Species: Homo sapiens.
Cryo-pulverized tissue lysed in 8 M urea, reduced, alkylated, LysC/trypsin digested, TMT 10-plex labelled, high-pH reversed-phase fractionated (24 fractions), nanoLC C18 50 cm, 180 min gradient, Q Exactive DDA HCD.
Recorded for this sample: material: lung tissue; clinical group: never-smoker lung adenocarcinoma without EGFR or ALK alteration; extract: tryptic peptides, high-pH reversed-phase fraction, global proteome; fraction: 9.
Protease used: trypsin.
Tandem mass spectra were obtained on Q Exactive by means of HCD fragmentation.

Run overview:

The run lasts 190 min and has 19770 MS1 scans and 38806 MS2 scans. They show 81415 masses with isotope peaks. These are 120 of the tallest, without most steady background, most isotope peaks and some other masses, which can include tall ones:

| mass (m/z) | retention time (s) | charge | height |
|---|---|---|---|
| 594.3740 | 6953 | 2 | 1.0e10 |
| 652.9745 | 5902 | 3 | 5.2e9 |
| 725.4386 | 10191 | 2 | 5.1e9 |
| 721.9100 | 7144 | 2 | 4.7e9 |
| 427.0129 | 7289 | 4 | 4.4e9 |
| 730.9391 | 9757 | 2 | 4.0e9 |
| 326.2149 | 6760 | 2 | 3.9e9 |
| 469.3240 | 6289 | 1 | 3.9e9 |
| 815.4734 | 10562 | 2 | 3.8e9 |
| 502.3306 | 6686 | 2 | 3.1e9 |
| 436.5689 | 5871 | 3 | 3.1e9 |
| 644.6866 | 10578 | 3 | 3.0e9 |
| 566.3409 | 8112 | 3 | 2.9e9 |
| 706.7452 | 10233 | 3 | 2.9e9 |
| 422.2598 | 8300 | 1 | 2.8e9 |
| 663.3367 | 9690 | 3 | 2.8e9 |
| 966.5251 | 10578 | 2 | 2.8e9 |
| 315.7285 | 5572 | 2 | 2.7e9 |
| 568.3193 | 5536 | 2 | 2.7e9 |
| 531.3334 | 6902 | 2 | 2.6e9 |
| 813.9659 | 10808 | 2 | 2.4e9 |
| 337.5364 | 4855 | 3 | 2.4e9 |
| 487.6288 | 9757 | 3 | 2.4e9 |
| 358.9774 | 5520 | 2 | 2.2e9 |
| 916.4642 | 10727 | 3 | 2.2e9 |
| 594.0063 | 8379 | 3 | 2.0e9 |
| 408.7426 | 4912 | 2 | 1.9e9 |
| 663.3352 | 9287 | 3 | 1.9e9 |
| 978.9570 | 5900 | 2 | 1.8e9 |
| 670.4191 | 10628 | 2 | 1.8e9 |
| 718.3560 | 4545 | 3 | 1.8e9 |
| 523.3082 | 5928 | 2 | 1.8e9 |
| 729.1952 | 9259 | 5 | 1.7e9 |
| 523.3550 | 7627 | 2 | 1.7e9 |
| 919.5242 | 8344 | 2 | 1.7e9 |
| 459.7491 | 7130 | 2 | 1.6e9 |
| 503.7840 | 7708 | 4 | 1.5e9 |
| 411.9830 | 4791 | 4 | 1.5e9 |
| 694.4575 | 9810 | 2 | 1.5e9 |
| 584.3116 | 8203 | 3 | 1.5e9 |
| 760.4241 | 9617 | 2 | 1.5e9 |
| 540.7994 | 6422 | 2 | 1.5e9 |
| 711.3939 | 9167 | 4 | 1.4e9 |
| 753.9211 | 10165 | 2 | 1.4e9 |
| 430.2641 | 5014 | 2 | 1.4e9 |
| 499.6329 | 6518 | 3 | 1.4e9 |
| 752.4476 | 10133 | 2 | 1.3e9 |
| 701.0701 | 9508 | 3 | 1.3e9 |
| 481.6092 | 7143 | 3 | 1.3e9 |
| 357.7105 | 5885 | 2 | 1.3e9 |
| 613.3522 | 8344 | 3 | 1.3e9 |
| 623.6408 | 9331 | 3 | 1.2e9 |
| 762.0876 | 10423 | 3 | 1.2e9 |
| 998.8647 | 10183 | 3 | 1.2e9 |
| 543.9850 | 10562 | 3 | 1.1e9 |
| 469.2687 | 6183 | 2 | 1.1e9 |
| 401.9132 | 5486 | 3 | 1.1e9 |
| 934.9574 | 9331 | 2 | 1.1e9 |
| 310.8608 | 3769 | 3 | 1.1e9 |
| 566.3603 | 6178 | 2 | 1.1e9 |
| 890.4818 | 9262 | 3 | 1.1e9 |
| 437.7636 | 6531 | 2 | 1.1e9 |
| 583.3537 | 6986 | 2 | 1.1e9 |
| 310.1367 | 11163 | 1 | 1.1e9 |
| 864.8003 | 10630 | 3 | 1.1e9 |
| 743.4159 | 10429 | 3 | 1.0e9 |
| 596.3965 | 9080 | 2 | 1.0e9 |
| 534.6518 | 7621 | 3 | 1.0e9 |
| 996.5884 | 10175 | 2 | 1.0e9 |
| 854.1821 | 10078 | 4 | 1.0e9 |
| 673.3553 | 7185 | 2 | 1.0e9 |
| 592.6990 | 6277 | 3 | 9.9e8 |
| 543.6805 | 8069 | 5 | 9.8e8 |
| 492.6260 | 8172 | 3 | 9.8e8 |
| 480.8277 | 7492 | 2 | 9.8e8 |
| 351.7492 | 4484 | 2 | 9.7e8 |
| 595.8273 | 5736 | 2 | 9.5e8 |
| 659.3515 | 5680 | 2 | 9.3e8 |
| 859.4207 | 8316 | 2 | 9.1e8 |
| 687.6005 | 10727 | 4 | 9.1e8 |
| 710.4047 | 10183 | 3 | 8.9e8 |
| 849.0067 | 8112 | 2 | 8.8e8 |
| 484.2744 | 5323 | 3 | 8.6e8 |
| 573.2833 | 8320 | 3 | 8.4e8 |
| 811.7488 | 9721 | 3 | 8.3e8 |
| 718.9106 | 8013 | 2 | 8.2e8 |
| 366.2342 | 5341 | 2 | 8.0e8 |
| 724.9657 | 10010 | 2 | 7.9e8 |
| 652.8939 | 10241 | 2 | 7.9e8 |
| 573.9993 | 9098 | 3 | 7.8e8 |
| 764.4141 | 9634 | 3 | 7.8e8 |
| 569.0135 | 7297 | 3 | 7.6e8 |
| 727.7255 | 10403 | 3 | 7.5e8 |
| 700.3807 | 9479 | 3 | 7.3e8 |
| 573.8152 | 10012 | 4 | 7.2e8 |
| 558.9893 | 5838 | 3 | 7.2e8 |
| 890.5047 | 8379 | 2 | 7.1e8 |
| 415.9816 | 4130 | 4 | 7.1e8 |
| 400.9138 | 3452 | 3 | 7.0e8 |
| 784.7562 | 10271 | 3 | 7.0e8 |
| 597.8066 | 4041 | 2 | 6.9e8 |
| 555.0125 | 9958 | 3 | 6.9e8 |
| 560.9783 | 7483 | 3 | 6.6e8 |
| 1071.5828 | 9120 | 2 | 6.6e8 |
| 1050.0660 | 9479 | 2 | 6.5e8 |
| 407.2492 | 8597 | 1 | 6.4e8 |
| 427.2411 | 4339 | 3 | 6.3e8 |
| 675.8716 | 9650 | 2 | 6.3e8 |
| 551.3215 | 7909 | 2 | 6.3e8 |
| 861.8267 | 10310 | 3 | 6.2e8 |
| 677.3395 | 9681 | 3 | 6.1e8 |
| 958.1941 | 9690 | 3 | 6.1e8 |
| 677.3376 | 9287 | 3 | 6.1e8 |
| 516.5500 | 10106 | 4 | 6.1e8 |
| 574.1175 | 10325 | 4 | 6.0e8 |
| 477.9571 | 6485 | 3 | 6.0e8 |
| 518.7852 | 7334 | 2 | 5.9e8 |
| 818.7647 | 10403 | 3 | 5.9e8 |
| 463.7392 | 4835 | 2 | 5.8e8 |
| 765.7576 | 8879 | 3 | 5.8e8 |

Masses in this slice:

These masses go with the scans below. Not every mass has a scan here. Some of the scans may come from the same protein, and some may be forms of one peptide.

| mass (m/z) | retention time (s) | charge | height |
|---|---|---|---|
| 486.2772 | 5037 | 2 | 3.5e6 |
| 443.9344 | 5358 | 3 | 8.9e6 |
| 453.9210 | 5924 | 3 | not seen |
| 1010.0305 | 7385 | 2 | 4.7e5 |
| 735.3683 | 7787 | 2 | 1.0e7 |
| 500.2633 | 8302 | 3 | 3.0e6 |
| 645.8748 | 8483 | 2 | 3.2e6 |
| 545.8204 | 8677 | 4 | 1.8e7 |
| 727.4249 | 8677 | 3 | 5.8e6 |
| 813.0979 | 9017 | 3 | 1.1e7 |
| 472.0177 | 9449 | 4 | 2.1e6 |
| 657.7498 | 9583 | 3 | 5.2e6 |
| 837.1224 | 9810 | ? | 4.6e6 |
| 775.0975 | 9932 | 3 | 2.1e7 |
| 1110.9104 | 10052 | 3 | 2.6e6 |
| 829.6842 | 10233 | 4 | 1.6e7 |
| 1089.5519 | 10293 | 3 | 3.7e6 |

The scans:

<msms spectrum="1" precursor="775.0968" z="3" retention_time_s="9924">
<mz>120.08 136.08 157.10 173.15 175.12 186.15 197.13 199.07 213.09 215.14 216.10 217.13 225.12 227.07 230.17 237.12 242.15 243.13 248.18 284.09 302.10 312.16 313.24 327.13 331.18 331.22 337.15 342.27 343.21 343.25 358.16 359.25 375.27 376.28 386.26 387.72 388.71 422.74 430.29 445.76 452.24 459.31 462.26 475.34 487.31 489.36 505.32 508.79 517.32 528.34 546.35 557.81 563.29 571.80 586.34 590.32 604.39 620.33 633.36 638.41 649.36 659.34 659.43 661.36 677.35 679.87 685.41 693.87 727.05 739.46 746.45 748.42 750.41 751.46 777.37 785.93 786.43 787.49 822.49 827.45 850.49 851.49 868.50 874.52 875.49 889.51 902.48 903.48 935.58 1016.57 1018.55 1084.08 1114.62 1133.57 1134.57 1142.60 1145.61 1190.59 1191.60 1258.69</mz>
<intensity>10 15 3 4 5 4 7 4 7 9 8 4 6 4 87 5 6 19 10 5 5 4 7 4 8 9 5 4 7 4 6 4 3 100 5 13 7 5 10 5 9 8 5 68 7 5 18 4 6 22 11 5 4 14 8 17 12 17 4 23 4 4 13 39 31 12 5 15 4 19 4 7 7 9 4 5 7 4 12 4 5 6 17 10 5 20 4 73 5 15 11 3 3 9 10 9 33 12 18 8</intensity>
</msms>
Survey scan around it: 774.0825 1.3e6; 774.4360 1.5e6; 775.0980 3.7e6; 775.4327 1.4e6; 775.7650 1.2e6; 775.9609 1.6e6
Interpreted peaks: 376.28: y1, 505.32: y2, 604.39: y3, 751.46: y4, 822.49: y5, 935.58: y6, 343.25: b1, 430.29: b2, 422.74: b5^2+, 1142.60: b8, 571.80: b8^2+, 620.33: b9^2+, 693.87: b10^2+, 750.41: b11^2+, 785.93: b12^2+, 359.25: y1-NH3, 487.31: y2-H2O, 827.45: b5-NH3, 462.26: b6-H2O^2+, 563.29: b8-NH3^2+, 120.08: Imm-F, 230.17: tag ion, 786.43: b12^2+ isotope
Plausible peptides:
* [TMT6plex]-LSREEPSNPFLAFVEK[TMT6plex] selected as M+2, 0.90

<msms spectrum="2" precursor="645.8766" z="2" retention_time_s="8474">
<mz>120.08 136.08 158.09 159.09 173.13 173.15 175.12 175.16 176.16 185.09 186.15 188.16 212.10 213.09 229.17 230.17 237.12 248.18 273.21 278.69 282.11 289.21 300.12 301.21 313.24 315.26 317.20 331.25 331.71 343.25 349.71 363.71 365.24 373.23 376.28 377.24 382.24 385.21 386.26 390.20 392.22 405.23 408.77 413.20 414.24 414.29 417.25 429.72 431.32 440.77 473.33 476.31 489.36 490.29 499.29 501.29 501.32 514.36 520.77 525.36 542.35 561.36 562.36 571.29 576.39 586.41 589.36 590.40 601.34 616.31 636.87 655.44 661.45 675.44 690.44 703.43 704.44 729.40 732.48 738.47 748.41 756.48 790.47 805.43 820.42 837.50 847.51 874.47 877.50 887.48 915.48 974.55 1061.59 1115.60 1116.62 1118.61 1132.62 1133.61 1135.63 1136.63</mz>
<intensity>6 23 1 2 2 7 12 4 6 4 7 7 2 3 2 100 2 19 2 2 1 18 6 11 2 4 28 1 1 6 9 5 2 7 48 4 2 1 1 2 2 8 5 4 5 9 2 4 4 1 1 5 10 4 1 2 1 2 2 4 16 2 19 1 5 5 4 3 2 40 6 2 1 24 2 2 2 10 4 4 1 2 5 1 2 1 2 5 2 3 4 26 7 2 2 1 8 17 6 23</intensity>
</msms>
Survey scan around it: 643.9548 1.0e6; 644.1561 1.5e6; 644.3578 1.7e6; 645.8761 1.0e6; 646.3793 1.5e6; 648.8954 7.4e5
Interpreted peaks: 376.28: y1, 562.36: y2, 675.44: y3, 790.47: y4, 877.50: y5, 974.55: y6, 317.20: b1, 501.29: b3, 616.31: b4, 729.40: b5, 915.48: b6, 289.21: a1, 386.26: a2, 887.48: a6, 636.87: precursor-H2O^2+, 282.11: int PSD-H2O, 300.12: int PSD, 413.20: int PSDL, 159.09: Imm-W, 230.17: tag ion
Plausible peptides:
* [TMT6plex]-SPSDLWK[TMT6plex], 0.99

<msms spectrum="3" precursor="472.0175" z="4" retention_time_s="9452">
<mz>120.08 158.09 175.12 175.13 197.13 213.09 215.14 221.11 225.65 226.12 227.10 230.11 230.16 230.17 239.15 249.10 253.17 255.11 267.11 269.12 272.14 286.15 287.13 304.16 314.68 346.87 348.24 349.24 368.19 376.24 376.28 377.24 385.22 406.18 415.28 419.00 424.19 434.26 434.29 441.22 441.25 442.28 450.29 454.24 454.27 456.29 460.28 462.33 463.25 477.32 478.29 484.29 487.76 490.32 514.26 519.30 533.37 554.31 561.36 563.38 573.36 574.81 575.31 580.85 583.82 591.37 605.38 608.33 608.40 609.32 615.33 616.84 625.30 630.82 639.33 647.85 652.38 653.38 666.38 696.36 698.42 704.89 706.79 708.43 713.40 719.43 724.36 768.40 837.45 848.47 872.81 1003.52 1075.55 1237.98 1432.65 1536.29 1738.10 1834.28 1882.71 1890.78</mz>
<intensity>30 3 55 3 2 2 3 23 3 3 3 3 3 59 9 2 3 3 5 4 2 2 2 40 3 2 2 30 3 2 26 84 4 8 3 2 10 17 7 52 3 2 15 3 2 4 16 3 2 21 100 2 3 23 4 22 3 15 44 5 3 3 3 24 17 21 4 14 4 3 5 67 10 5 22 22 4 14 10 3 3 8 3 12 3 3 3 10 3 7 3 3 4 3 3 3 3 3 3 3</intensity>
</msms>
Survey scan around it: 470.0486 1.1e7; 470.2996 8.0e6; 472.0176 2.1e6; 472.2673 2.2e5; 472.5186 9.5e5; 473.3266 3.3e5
Interpreted peaks: 175.12: y1, 304.16: y2, 441.22: y3, 221.11: y3^2+, 554.31: y4, 653.38: y5, 768.40: y6, 519.30: y8^2+, 583.82: y9^2+, 647.85: y10^2+, 377.24: b1, 478.29: b2, 591.37: b3, 719.43: b4, 848.47: b5, 616.84: b8^2+, 666.38: b9^2+, 158.09: y1-NH3, 286.15: y2-H2O, 287.13: y2-NH3, 424.19: y3-NH3, 454.24: y7-NH3^2+, 574.81: y9-H2O^2+, 575.31: y9-NH3^2+, 639.33: y10-NH3^2+, 460.28: b2-H2O, 573.36: b3-H2O, 608.33: b8-NH3^2+, 349.24: a1, 450.29: a2, 563.38: a3, 197.13: int TL-H2O, 215.14: int TL, 249.10: int HE-H2O, 267.11: int HE, 272.14: int RD, 385.22: int LRD, 484.29: int LRDV, 514.26: int ELRD, 120.08: Imm-F, 230.17: tag ion
Plausible peptides:
* [TMT6plex]-FTLQELRDVLHER, 0.99

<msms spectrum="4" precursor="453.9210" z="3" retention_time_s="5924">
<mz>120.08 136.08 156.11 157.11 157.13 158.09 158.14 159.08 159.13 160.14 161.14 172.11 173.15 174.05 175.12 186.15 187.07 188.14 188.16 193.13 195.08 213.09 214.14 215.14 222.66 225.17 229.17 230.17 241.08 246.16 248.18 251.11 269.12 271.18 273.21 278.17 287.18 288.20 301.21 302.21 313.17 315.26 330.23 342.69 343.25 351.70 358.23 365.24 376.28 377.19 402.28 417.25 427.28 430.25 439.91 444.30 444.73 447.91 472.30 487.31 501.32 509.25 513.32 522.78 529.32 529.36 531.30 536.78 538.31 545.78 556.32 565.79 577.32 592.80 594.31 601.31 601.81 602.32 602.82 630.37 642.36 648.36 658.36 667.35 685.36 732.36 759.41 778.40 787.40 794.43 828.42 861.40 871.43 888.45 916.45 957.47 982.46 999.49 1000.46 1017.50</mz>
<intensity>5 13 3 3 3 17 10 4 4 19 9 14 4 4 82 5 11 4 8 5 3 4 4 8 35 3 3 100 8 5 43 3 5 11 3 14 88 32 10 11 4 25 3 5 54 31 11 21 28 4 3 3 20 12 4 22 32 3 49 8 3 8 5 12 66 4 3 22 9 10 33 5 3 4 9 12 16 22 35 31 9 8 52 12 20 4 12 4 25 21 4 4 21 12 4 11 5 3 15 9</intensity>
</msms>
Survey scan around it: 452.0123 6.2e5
Interpreted peaks: 175.12: y1, 288.20: y2, 444.30: y3, 222.66: y3^2+, 287.18: y4^2+, 351.70: y5^2+, 759.41: y6, 888.45: y7, 444.73: y7^2+, 1017.50: y8, 509.25: y8^2+, 343.25: b1, 472.30: b2, 658.36: b4, 787.40: b5, 916.45: b6, 536.78: b7^2+, 157.11: y1-H2O, 158.09: y1-NH3, 271.18: y2-NH3, 427.28: y3-NH3, 214.14: y3-NH3^2+, 556.32: y4-NH3, 278.17: y4-H2O^2+, 685.36: y5-NH3, 342.69: y5-H2O^2+, 871.43: y7-NH3, 999.49: y8-H2O, 1000.46: y8-NH3, 315.26: a1, 630.37: a4, 447.91: precursor-H2O^3+, 159.08: int EG-CO, 187.07: int EG, 230.17: tag ion
Plausible peptides:
* [TMT6plex]-LEEGEERLR, 0.99

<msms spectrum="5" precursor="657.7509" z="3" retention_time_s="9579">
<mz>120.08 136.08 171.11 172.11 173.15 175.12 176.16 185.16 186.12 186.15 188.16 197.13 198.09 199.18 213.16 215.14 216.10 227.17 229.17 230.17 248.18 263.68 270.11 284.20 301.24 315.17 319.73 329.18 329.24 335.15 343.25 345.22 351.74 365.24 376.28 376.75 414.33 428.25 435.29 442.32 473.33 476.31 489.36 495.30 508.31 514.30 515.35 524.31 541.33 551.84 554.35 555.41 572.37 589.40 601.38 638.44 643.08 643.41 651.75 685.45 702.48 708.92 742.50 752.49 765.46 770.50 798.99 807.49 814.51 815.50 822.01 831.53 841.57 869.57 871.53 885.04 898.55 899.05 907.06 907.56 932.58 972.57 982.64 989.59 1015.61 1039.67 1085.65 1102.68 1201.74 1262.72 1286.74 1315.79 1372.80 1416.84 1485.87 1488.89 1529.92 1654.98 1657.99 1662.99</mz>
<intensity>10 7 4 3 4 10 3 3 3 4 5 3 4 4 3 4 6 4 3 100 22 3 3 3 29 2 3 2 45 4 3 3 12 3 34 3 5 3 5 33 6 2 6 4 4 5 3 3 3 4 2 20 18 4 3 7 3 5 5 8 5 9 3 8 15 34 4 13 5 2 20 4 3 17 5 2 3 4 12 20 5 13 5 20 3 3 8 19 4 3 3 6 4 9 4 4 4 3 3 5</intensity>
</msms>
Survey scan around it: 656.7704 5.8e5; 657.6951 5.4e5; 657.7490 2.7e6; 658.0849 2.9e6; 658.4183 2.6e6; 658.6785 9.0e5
Interpreted peaks: 376.28: y1, 589.40: y3, 702.48: y4, 351.74: y4^2+, 831.53: y5, 932.58: y6, 989.59: y7, 495.30: y7^2+, 1102.68: y8, 551.84: y8^2+, 1201.74: y9, 601.38: y9^2+, 1315.79: y10, 1416.84: y11, 708.92: y11^2+, 1529.92: y12, 765.46: y12^2+, 822.01: y13^2+, 329.24: b1, 442.32: b2, 555.41: b3, 770.50: b5, 869.57: b6, 1039.67: b8, 515.35: y2-NH3, 572.37: y3-NH3, 685.45: y4-NH3, 972.57: y7-NH3, 1085.65: y8-NH3, 638.44: b4-H2O, 752.49: b5-H2O, 301.24: a1, 414.33: a2, 742.50: a5, 841.57: a6, 651.75: precursor-H2O^3+, 171.11: int LG, 185.16: int VL-CO, 197.13: int LT-H2O, 198.09: int TN-H2O, 199.18: int IL-CO, 213.16: int VL, 215.14: int LT, 216.10: int TN, 227.17: int IL, 315.17: int TNV, 329.18: int LTN, 428.25: int LTNV, 230.17: tag ion
Plausible peptides:
* [TMT6plex]-VILTNVLGTELGRK[TMT6plex], 0.99

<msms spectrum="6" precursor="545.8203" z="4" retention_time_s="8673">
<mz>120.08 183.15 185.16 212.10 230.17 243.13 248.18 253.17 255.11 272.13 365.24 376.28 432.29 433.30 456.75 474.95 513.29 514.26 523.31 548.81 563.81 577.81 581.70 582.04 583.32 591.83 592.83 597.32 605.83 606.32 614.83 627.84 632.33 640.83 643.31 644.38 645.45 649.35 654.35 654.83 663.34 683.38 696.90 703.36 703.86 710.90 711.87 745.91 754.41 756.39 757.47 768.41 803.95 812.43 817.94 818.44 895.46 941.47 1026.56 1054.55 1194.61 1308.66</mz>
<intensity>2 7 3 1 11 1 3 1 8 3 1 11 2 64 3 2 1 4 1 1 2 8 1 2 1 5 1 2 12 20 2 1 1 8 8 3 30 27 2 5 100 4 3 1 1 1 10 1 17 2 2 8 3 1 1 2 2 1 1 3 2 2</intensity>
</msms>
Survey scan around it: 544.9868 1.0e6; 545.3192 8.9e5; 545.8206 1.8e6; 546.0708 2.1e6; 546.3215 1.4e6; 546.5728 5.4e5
Interpreted peaks: 376.28: y1, 433.30: y2, 645.45: y4, 272.13: b2, 514.26: b4, 643.31: b5, 756.39: b6, 456.75: b7^2+, 513.29: b8^2+, 577.81: b9^2+, 606.32: b10^2+, 663.34: b11^2+, 711.87: b12^2+, 768.41: b13^2+, 817.94: b14^2+, 255.11: b2-NH3, 895.46: b7-NH3, 1194.61: b10-NH3, 597.32: b10-H2O^2+, 1308.66: b11-NH3, 654.83: b11-NH3^2+, 703.36: b12-NH3^2+, 212.10: int NP, 243.13: int IE, 230.17: tag ion, 703.86: b12-NH3^2+ isotope, 818.44: b14^2+ isotope
Plausible peptides:
* DRIEEIRLEGNPIVLGK[TMT6plex], 0.99

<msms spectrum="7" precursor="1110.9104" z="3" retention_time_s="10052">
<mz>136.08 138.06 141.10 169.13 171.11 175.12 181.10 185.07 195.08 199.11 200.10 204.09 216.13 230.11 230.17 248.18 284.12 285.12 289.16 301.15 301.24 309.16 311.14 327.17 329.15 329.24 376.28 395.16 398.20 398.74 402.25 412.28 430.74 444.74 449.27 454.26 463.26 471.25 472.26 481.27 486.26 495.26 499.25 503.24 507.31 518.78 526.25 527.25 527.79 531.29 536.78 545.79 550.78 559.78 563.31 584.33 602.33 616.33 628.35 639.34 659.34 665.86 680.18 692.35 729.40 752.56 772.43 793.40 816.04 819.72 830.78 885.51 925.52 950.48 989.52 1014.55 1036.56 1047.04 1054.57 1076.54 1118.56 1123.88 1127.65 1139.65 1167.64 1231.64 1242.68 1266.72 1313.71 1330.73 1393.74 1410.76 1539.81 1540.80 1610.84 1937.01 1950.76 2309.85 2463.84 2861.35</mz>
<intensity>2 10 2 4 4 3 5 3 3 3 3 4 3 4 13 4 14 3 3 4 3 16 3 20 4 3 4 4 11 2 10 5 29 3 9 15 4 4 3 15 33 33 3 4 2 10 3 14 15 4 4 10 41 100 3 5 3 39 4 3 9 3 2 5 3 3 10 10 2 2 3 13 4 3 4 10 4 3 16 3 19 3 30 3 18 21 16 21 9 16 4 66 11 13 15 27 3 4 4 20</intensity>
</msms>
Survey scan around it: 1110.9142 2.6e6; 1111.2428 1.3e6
Interpreted peaks: 175.12: y1, 289.16: y2, 402.25: y3, 531.29: y4, 659.34: y5, 772.43: y6, 885.51: y7, 1014.55: y8, 1127.65: y9, 1242.68: y10, 1313.71: y11, 1410.76: y12, 1539.81: y13, 1610.84: y14, 1937.01: y17, 329.24: b1, 563.31: b3, 692.35: b4, 1393.74: y12-NH3, 412.28: b2-CH4SO, 628.35: b4-CH4SO, 989.52: b7-CH4SO, 1118.56: b8-CH4SO, 1231.64: b9-CH4SO, 301.24: a1, 284.12: int PAD, 301.15: int TQA, 309.16: int PTQ-H2O, 311.14: int QAE-H2O, 327.17: int PTQ, 329.15: int QAE, 398.20: int PTQA, 471.25: int DLEL, 526.25: int PADLE, 527.25: int PTQAE, 639.34: int PADLEL, 230.17: tag ion
Plausible peptides:
* [TMT6plex]-VM[Oxidation]SEM[Oxidation]LTELVPTQAEPADLELLQELNR, 0.99

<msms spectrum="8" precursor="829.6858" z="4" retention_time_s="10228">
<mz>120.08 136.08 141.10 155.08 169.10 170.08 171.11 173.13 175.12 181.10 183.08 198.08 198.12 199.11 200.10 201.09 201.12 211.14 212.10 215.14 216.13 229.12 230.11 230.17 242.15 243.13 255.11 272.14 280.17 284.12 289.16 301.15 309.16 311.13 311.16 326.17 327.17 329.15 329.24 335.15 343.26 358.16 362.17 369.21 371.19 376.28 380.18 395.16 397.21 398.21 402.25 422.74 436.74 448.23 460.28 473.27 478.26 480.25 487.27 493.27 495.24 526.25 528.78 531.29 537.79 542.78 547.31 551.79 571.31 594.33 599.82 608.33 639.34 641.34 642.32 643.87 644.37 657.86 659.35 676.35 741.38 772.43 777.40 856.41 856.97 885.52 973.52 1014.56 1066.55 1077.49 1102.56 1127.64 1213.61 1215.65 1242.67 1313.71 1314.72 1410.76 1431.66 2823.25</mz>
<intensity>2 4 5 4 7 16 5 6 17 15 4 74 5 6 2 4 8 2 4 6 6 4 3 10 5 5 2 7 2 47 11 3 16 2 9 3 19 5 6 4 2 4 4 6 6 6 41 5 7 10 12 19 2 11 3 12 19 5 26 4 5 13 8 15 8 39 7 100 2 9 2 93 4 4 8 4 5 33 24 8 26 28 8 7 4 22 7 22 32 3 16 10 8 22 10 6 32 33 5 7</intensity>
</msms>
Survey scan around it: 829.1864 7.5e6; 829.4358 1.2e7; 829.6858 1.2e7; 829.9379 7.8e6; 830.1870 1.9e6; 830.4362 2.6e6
Interpreted peaks: 175.12: y1, 289.16: y2, 402.25: y3, 531.29: y4, 659.35: y5, 772.43: y6, 885.52: y7, 1014.56: y8, 1127.64: y9, 1242.67: y10, 1313.71: y11, 1410.76: y12, 329.24: b1, 460.28: b2, 676.35: b4, 272.14: y2-NH3, 641.34: y5-H2O, 642.32: y5-NH3, 973.52: b7-CH4SO, 1102.56: b8-CH4SO, 1215.65: b9-CH4SO, 1314.72: b10-CH4SO, 284.12: int PAD, 301.15: int TQA, 309.16: int PTQ-H2O, 311.13: int QAE-H2O, 327.17: int PTQ, 329.15: int QAE, 358.16: int DLE, 371.19: int LQE, 397.21: int PADL, 398.21: int PTQA, 526.25: int PADLE, 639.34: int PADLEL, 230.17: tag ion
Plausible peptides:
* [TMT6plex]-VMSEM[Oxidation]LTELVPTQAEPADLELLQELNR selected as M+1, 0.95

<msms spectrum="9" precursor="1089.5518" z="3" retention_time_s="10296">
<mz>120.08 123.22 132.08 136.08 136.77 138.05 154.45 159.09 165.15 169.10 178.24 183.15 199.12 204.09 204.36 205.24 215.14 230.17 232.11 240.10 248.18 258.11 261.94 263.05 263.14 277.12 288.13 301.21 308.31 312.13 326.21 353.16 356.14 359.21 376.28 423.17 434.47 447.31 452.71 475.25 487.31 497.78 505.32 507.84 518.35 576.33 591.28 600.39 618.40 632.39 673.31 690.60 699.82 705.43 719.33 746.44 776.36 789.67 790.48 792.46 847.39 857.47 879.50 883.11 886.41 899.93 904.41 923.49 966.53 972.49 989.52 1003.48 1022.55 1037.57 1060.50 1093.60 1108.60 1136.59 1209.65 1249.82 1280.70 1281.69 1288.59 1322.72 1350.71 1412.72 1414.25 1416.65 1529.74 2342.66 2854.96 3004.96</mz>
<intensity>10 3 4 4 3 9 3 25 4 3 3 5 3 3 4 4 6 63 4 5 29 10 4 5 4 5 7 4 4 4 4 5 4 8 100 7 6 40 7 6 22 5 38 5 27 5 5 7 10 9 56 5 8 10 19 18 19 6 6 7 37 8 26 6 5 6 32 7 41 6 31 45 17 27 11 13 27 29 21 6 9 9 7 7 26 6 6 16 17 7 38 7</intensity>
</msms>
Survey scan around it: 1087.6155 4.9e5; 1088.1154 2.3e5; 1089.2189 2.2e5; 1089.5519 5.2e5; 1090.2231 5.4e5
Interpreted peaks: 376.28: y1, 447.31: y2, 518.35: y3, 632.39: y4, 746.44: y5, 989.52: y7, 1136.59: y8, 1350.71: y10, 591.28: b4, 719.33: b6, 776.36: b7, 847.39: b8, 904.41: b9, 1003.48: b10, 1060.50: b11, 1288.59: b14, 1416.65: b16, 1529.74: b17, 857.47: y6-NH3, 972.49: y7-NH3, 886.41: b9-H2O, 215.14: int LT, 288.13: int TW, 120.08: Imm-F, 159.09: Imm-W, 230.17: tag ion
Plausible peptides:
* [TMT6plex]-SGGC[Carbamidomethyl]GAGAGVGGGNGALTWVTLFDQNNAAK[TMT6plex] selected as M+1, 0.99

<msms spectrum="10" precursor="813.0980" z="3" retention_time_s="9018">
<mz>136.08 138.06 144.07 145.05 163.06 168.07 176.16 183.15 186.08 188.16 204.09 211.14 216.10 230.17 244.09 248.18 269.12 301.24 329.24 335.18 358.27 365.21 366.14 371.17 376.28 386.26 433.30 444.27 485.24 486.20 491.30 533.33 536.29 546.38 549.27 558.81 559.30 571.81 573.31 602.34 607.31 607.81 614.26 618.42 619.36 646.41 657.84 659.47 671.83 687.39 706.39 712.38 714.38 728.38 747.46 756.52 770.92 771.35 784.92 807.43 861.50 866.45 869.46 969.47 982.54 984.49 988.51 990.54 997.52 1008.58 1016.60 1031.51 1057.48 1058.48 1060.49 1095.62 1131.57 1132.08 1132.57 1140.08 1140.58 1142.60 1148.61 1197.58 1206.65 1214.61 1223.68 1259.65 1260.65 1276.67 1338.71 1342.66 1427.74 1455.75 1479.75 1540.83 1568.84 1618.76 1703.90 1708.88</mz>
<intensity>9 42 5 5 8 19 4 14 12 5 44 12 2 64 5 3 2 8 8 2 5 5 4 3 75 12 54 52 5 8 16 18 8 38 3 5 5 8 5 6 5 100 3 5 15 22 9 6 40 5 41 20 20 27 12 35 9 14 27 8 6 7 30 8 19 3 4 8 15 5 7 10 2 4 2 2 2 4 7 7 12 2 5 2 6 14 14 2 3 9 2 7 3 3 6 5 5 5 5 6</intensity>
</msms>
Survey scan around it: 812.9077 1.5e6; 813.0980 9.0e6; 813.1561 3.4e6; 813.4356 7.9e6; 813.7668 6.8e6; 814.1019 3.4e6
Interpreted peaks: 376.28: y1, 491.30: y2, 619.36: y3, 706.39: y4, 869.46: y5, 982.54: y6, 1095.62: y7, 1223.68: y8, 1338.71: y9, 1708.88: y12, 997.52: y14^2+, 329.24: b1, 444.27: b2, 573.31: b3, 365.21: b4^2+, 1214.61: b8, 607.81: b8^2+, 1342.66: b9, 671.83: b9^2+, 1455.75: b10, 728.38: b10^2+, 1568.84: b11, 784.92: b11^2+, 866.45: b12^2+, 1031.51: b15^2+, 358.27: y1-H2O, 602.34: y3-NH3, 1206.65: y8-NH3, 988.51: y14-H2O^2+, 712.38: b4-NH3, 969.47: b6-NH3, 485.24: b6-NH3^2+, 1197.58: b8-NH3, 301.24: a1, 1540.83: a11, 807.43: precursor-NH3^3+, 216.10: int SQ, 244.09: int DQ, 371.17: int PC[Carbamidomethyl]I, 486.20: int PC[Carbamidomethyl]ID, 614.26: int PC[Carbamidomethyl]IDQ, 136.08: Imm-Y, 230.17: tag ion
Plausible peptides:
* [TMT6plex]-VDERPC[Carbamidomethyl]IDQLLYSQDK[TMT6plex], 0.99

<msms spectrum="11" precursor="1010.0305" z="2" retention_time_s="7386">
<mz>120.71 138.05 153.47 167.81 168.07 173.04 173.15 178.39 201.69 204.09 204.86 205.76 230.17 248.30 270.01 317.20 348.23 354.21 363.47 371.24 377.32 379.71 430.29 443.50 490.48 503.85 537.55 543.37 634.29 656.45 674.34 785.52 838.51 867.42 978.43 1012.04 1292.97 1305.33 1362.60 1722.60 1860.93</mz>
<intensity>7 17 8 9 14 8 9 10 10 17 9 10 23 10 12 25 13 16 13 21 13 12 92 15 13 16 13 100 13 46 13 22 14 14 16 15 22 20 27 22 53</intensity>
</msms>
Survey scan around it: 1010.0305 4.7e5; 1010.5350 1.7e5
Interpreted peaks: nothing assigned
Plausible peptides: none found

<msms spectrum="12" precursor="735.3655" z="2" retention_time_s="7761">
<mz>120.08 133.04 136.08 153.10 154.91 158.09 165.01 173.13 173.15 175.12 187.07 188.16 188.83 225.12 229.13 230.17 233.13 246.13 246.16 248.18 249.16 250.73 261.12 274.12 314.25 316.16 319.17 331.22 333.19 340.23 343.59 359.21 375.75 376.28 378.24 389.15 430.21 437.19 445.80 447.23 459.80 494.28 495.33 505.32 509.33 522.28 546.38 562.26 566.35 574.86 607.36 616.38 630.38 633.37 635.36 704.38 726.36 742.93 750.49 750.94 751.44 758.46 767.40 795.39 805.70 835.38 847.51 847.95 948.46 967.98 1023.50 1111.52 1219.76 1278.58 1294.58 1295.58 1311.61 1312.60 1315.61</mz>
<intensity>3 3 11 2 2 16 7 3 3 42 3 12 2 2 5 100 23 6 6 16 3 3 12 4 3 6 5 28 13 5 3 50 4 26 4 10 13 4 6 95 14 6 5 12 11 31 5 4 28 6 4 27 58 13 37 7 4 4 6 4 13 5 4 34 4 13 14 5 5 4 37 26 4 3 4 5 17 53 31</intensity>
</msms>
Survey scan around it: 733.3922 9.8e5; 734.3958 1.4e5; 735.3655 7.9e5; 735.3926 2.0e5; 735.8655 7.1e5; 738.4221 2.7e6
Interpreted peaks: 175.12: y1, 246.16: y2, 333.19: y3, 447.23: y4, 562.26: y5, 835.38: y7, 948.46: y8, 1111.52: y9, 359.21: b1, 522.28: b2, 635.36: b3, 795.39: b4, 1023.50: b6, 158.09: y1-NH3, 229.13: y2-NH3, 316.16: y3-NH3, 430.21: y4-NH3, 1278.58: b9-NH3, 331.22: a1, 494.28: a2, 607.36: a3, 767.40: a4, 726.36: precursor-H2O^2+, 246.13: int LC[Carbamidomethyl]-CO, 274.12: int LC[Carbamidomethyl], 389.15: int C[Carbamidomethyl]LD, 437.19: int YLC[Carbamidomethyl], 133.04: Imm-C(cam), 136.08: Imm-Y, 230.17: tag ion
Plausible peptides:
* [TMT6plex]-EYLC[Carbamidomethyl]LDNSAR, 0.99

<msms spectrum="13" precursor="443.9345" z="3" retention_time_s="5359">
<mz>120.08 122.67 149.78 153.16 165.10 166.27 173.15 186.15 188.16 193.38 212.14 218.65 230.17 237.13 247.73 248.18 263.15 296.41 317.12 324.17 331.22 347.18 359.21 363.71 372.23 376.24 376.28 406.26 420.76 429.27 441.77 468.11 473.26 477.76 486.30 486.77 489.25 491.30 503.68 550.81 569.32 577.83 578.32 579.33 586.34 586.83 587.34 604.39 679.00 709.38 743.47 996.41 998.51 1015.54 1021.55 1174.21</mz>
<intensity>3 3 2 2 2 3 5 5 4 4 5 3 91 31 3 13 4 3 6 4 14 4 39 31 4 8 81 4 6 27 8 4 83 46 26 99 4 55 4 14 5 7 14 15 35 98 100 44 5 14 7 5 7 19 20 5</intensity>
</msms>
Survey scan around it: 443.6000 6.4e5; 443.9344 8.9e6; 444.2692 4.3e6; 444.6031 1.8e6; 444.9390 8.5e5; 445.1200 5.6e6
Interpreted peaks: 376.28: y1, 491.30: y2, 604.39: y3, 429.27: y5^2+, 486.30: y6^2+, 359.21: b1, 473.26: b2, 363.71: b4^2+, 477.76: b6^2+, 743.47: y4-NH3, 372.23: y4-NH3^2+, 420.76: y5-NH3^2+, 709.38: b4-NH3, 331.22: a1, 230.17: tag ion
Plausible peptides:
* [TMT6plex]-ENPRLDK[TMT6plex], 0.98

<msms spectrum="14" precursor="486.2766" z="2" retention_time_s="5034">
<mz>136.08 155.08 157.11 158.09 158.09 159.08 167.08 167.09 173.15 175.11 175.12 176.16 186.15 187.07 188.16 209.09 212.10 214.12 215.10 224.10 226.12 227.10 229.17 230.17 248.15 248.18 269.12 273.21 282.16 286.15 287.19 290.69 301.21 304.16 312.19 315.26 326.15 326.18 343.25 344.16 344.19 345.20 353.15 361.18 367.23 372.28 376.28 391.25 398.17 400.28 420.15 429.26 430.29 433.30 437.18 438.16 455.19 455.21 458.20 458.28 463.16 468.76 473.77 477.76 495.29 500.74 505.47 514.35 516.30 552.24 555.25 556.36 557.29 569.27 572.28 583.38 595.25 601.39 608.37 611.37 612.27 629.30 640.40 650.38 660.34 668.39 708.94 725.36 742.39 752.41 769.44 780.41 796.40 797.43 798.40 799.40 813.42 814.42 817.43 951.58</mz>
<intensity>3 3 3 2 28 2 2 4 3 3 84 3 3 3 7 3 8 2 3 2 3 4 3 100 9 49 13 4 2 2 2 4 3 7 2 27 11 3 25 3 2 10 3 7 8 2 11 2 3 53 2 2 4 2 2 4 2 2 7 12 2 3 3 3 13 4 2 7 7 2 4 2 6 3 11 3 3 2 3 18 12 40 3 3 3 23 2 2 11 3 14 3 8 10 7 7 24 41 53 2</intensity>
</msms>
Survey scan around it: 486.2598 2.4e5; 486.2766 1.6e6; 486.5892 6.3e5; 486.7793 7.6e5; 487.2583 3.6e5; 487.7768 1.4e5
Interpreted peaks: 175.12: y1, 304.16: y2, 361.18: y3, 572.28: y5, 629.30: y6, 343.25: b1, 400.28: b2, 611.37: b4, 668.39: b5, 797.43: b6, 157.11: y1-H2O, 158.09: y1-NH3, 286.15: y2-H2O, 344.16: y3-NH3, 458.20: y4-NH3, 555.25: y5-NH3, 612.27: y6-NH3, 650.38: b5-H2O, 780.41: b6-NH3, 315.26: a1, 372.28: a2, 583.38: a4, 640.40: a5, 769.44: a6, 477.76: precursor-NH3^2+, 269.12: int GPN, 326.15: int GPNG, 398.17: int PNGE, 230.17: tag ion
Plausible peptides:
* [TMT6plex]-LGPNGER, 0.95

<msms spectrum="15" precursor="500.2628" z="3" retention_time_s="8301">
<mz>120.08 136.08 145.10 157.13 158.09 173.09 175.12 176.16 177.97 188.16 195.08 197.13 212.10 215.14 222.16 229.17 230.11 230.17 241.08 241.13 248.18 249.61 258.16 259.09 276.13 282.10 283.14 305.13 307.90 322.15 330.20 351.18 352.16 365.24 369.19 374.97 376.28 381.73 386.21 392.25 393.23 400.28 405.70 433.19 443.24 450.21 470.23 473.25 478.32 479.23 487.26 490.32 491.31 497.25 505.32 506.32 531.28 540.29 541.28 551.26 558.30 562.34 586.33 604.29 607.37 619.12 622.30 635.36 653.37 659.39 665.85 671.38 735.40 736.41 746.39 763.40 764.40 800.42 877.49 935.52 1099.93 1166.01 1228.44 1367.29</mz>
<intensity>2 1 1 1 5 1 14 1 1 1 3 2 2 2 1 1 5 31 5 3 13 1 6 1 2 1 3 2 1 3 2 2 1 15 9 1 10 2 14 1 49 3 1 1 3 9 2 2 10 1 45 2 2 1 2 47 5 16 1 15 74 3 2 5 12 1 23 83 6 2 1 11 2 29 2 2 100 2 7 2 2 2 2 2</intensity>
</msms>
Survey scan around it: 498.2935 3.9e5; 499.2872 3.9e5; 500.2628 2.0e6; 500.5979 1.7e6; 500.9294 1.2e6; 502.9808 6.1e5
Interpreted peaks: 175.12: y1, 322.15: y2, 450.21: y3, 551.26: y4, 276.13: y4^2+, 622.30: y5, 393.23: b1, 506.32: b2, 635.36: b3, 764.40: b4, 877.49: b5, 158.09: y1-NH3, 258.16: y2-CH4SO, 305.13: y2-NH3, 386.21: y3-CH4SO, 433.19: y3-NH3, 487.26: y4-CH4SO, 558.30: y5-CH4SO, 604.29: y5-H2O, 671.38: y6-CH4SO, 800.42: y7-CH4SO, 746.39: b4-H2O, 365.24: a1, 478.32: a2, 607.37: a3, 736.41: a4, 145.10: int AT-CO, 173.09: int AT, 212.10: int TQ-H2O, 230.11: int TQ, 241.08: int EE-H2O, 259.09: int EE, 136.08: Imm-Y, 230.17: tag ion
Plausible peptides:
* [TMT6plex]-YLEEIATQM[Oxidation]R, 0.99

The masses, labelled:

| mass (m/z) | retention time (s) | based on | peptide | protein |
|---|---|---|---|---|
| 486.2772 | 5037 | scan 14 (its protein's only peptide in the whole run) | [TMT6plex]-LGPNGER | KDM3B (rests on one peptide) |
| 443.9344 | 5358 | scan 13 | [TMT6plex]-ENPRLDK[TMT6plex] | GBF1 |
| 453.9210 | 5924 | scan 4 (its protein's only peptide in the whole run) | [TMT6plex]-LEEGEERLR | DAB2IP (rests on one peptide) |
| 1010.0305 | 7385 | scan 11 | unassigned | - |
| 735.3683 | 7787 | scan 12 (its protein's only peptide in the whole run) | [TMT6plex]-EYLC[Carbamidomethyl]LDNSAR | CEMIP2 (rests on one peptide) |
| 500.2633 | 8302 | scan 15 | [TMT6plex]-YLEEIATQM[Oxidation]R | PFKP |
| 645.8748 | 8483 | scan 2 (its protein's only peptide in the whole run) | [TMT6plex]-SPSDLWK[TMT6plex] | TOP2B (or a close relative) (rests on one peptide) |
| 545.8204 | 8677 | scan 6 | DRIEEIRLEGNPIVLGK[TMT6plex] | OGN |
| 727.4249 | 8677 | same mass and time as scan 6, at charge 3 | DRIEEIRLEGNPIVLGK[TMT6plex] | OGN |
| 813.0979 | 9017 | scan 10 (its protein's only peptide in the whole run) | [TMT6plex]-VDERPC[Carbamidomethyl]IDQLLYSQDK[TMT6plex] | POFUT2 (rests on one peptide) |
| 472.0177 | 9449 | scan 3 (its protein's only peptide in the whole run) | [TMT6plex]-FTLQELRDVLHER | RILPL1 (rests on one peptide) |
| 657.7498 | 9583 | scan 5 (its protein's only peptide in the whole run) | [TMT6plex]-VILTNVLGTELGRK[TMT6plex] | SENP7 (rests on one peptide) |
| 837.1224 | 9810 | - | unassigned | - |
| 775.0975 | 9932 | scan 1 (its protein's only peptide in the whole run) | [TMT6plex]-LSREEPSNPFLAFVEK[TMT6plex] selected as M+2 | KDM3B (rests on one peptide) |
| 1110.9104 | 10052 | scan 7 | [TMT6plex]-VM[Oxidation]SEM[Oxidation]LTELVPTQAEPADLELLQELNR | TOM1 |
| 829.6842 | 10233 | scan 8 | [TMT6plex]-VMSEM[Oxidation]LTELVPTQAEPADLELLQELNR selected as M+1 | TOM1 |
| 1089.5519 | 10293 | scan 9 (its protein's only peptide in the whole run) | [TMT6plex]-SGGC[Carbamidomethyl]GAGAGVGGGNGALTWVTLFDQNNAAK[TMT6plex] selected as M+1 | TOP2B (rests on one peptide) |

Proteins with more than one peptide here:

- Scans 1 and 14: 2 peptides of Lysine-specific demethylase 3B (KDM3B, Q7LBC6). These scans cover residues 628-643 and 845-851 of its 1761 residues.
- Scans 2 and 9: 2 peptides of DNA topoisomerase 2-beta (TOP2B, Q02880). These scans cover residues 4-33 and 1180-1186 of its 1626 residues. 1 of the peptides could also come from a close relative.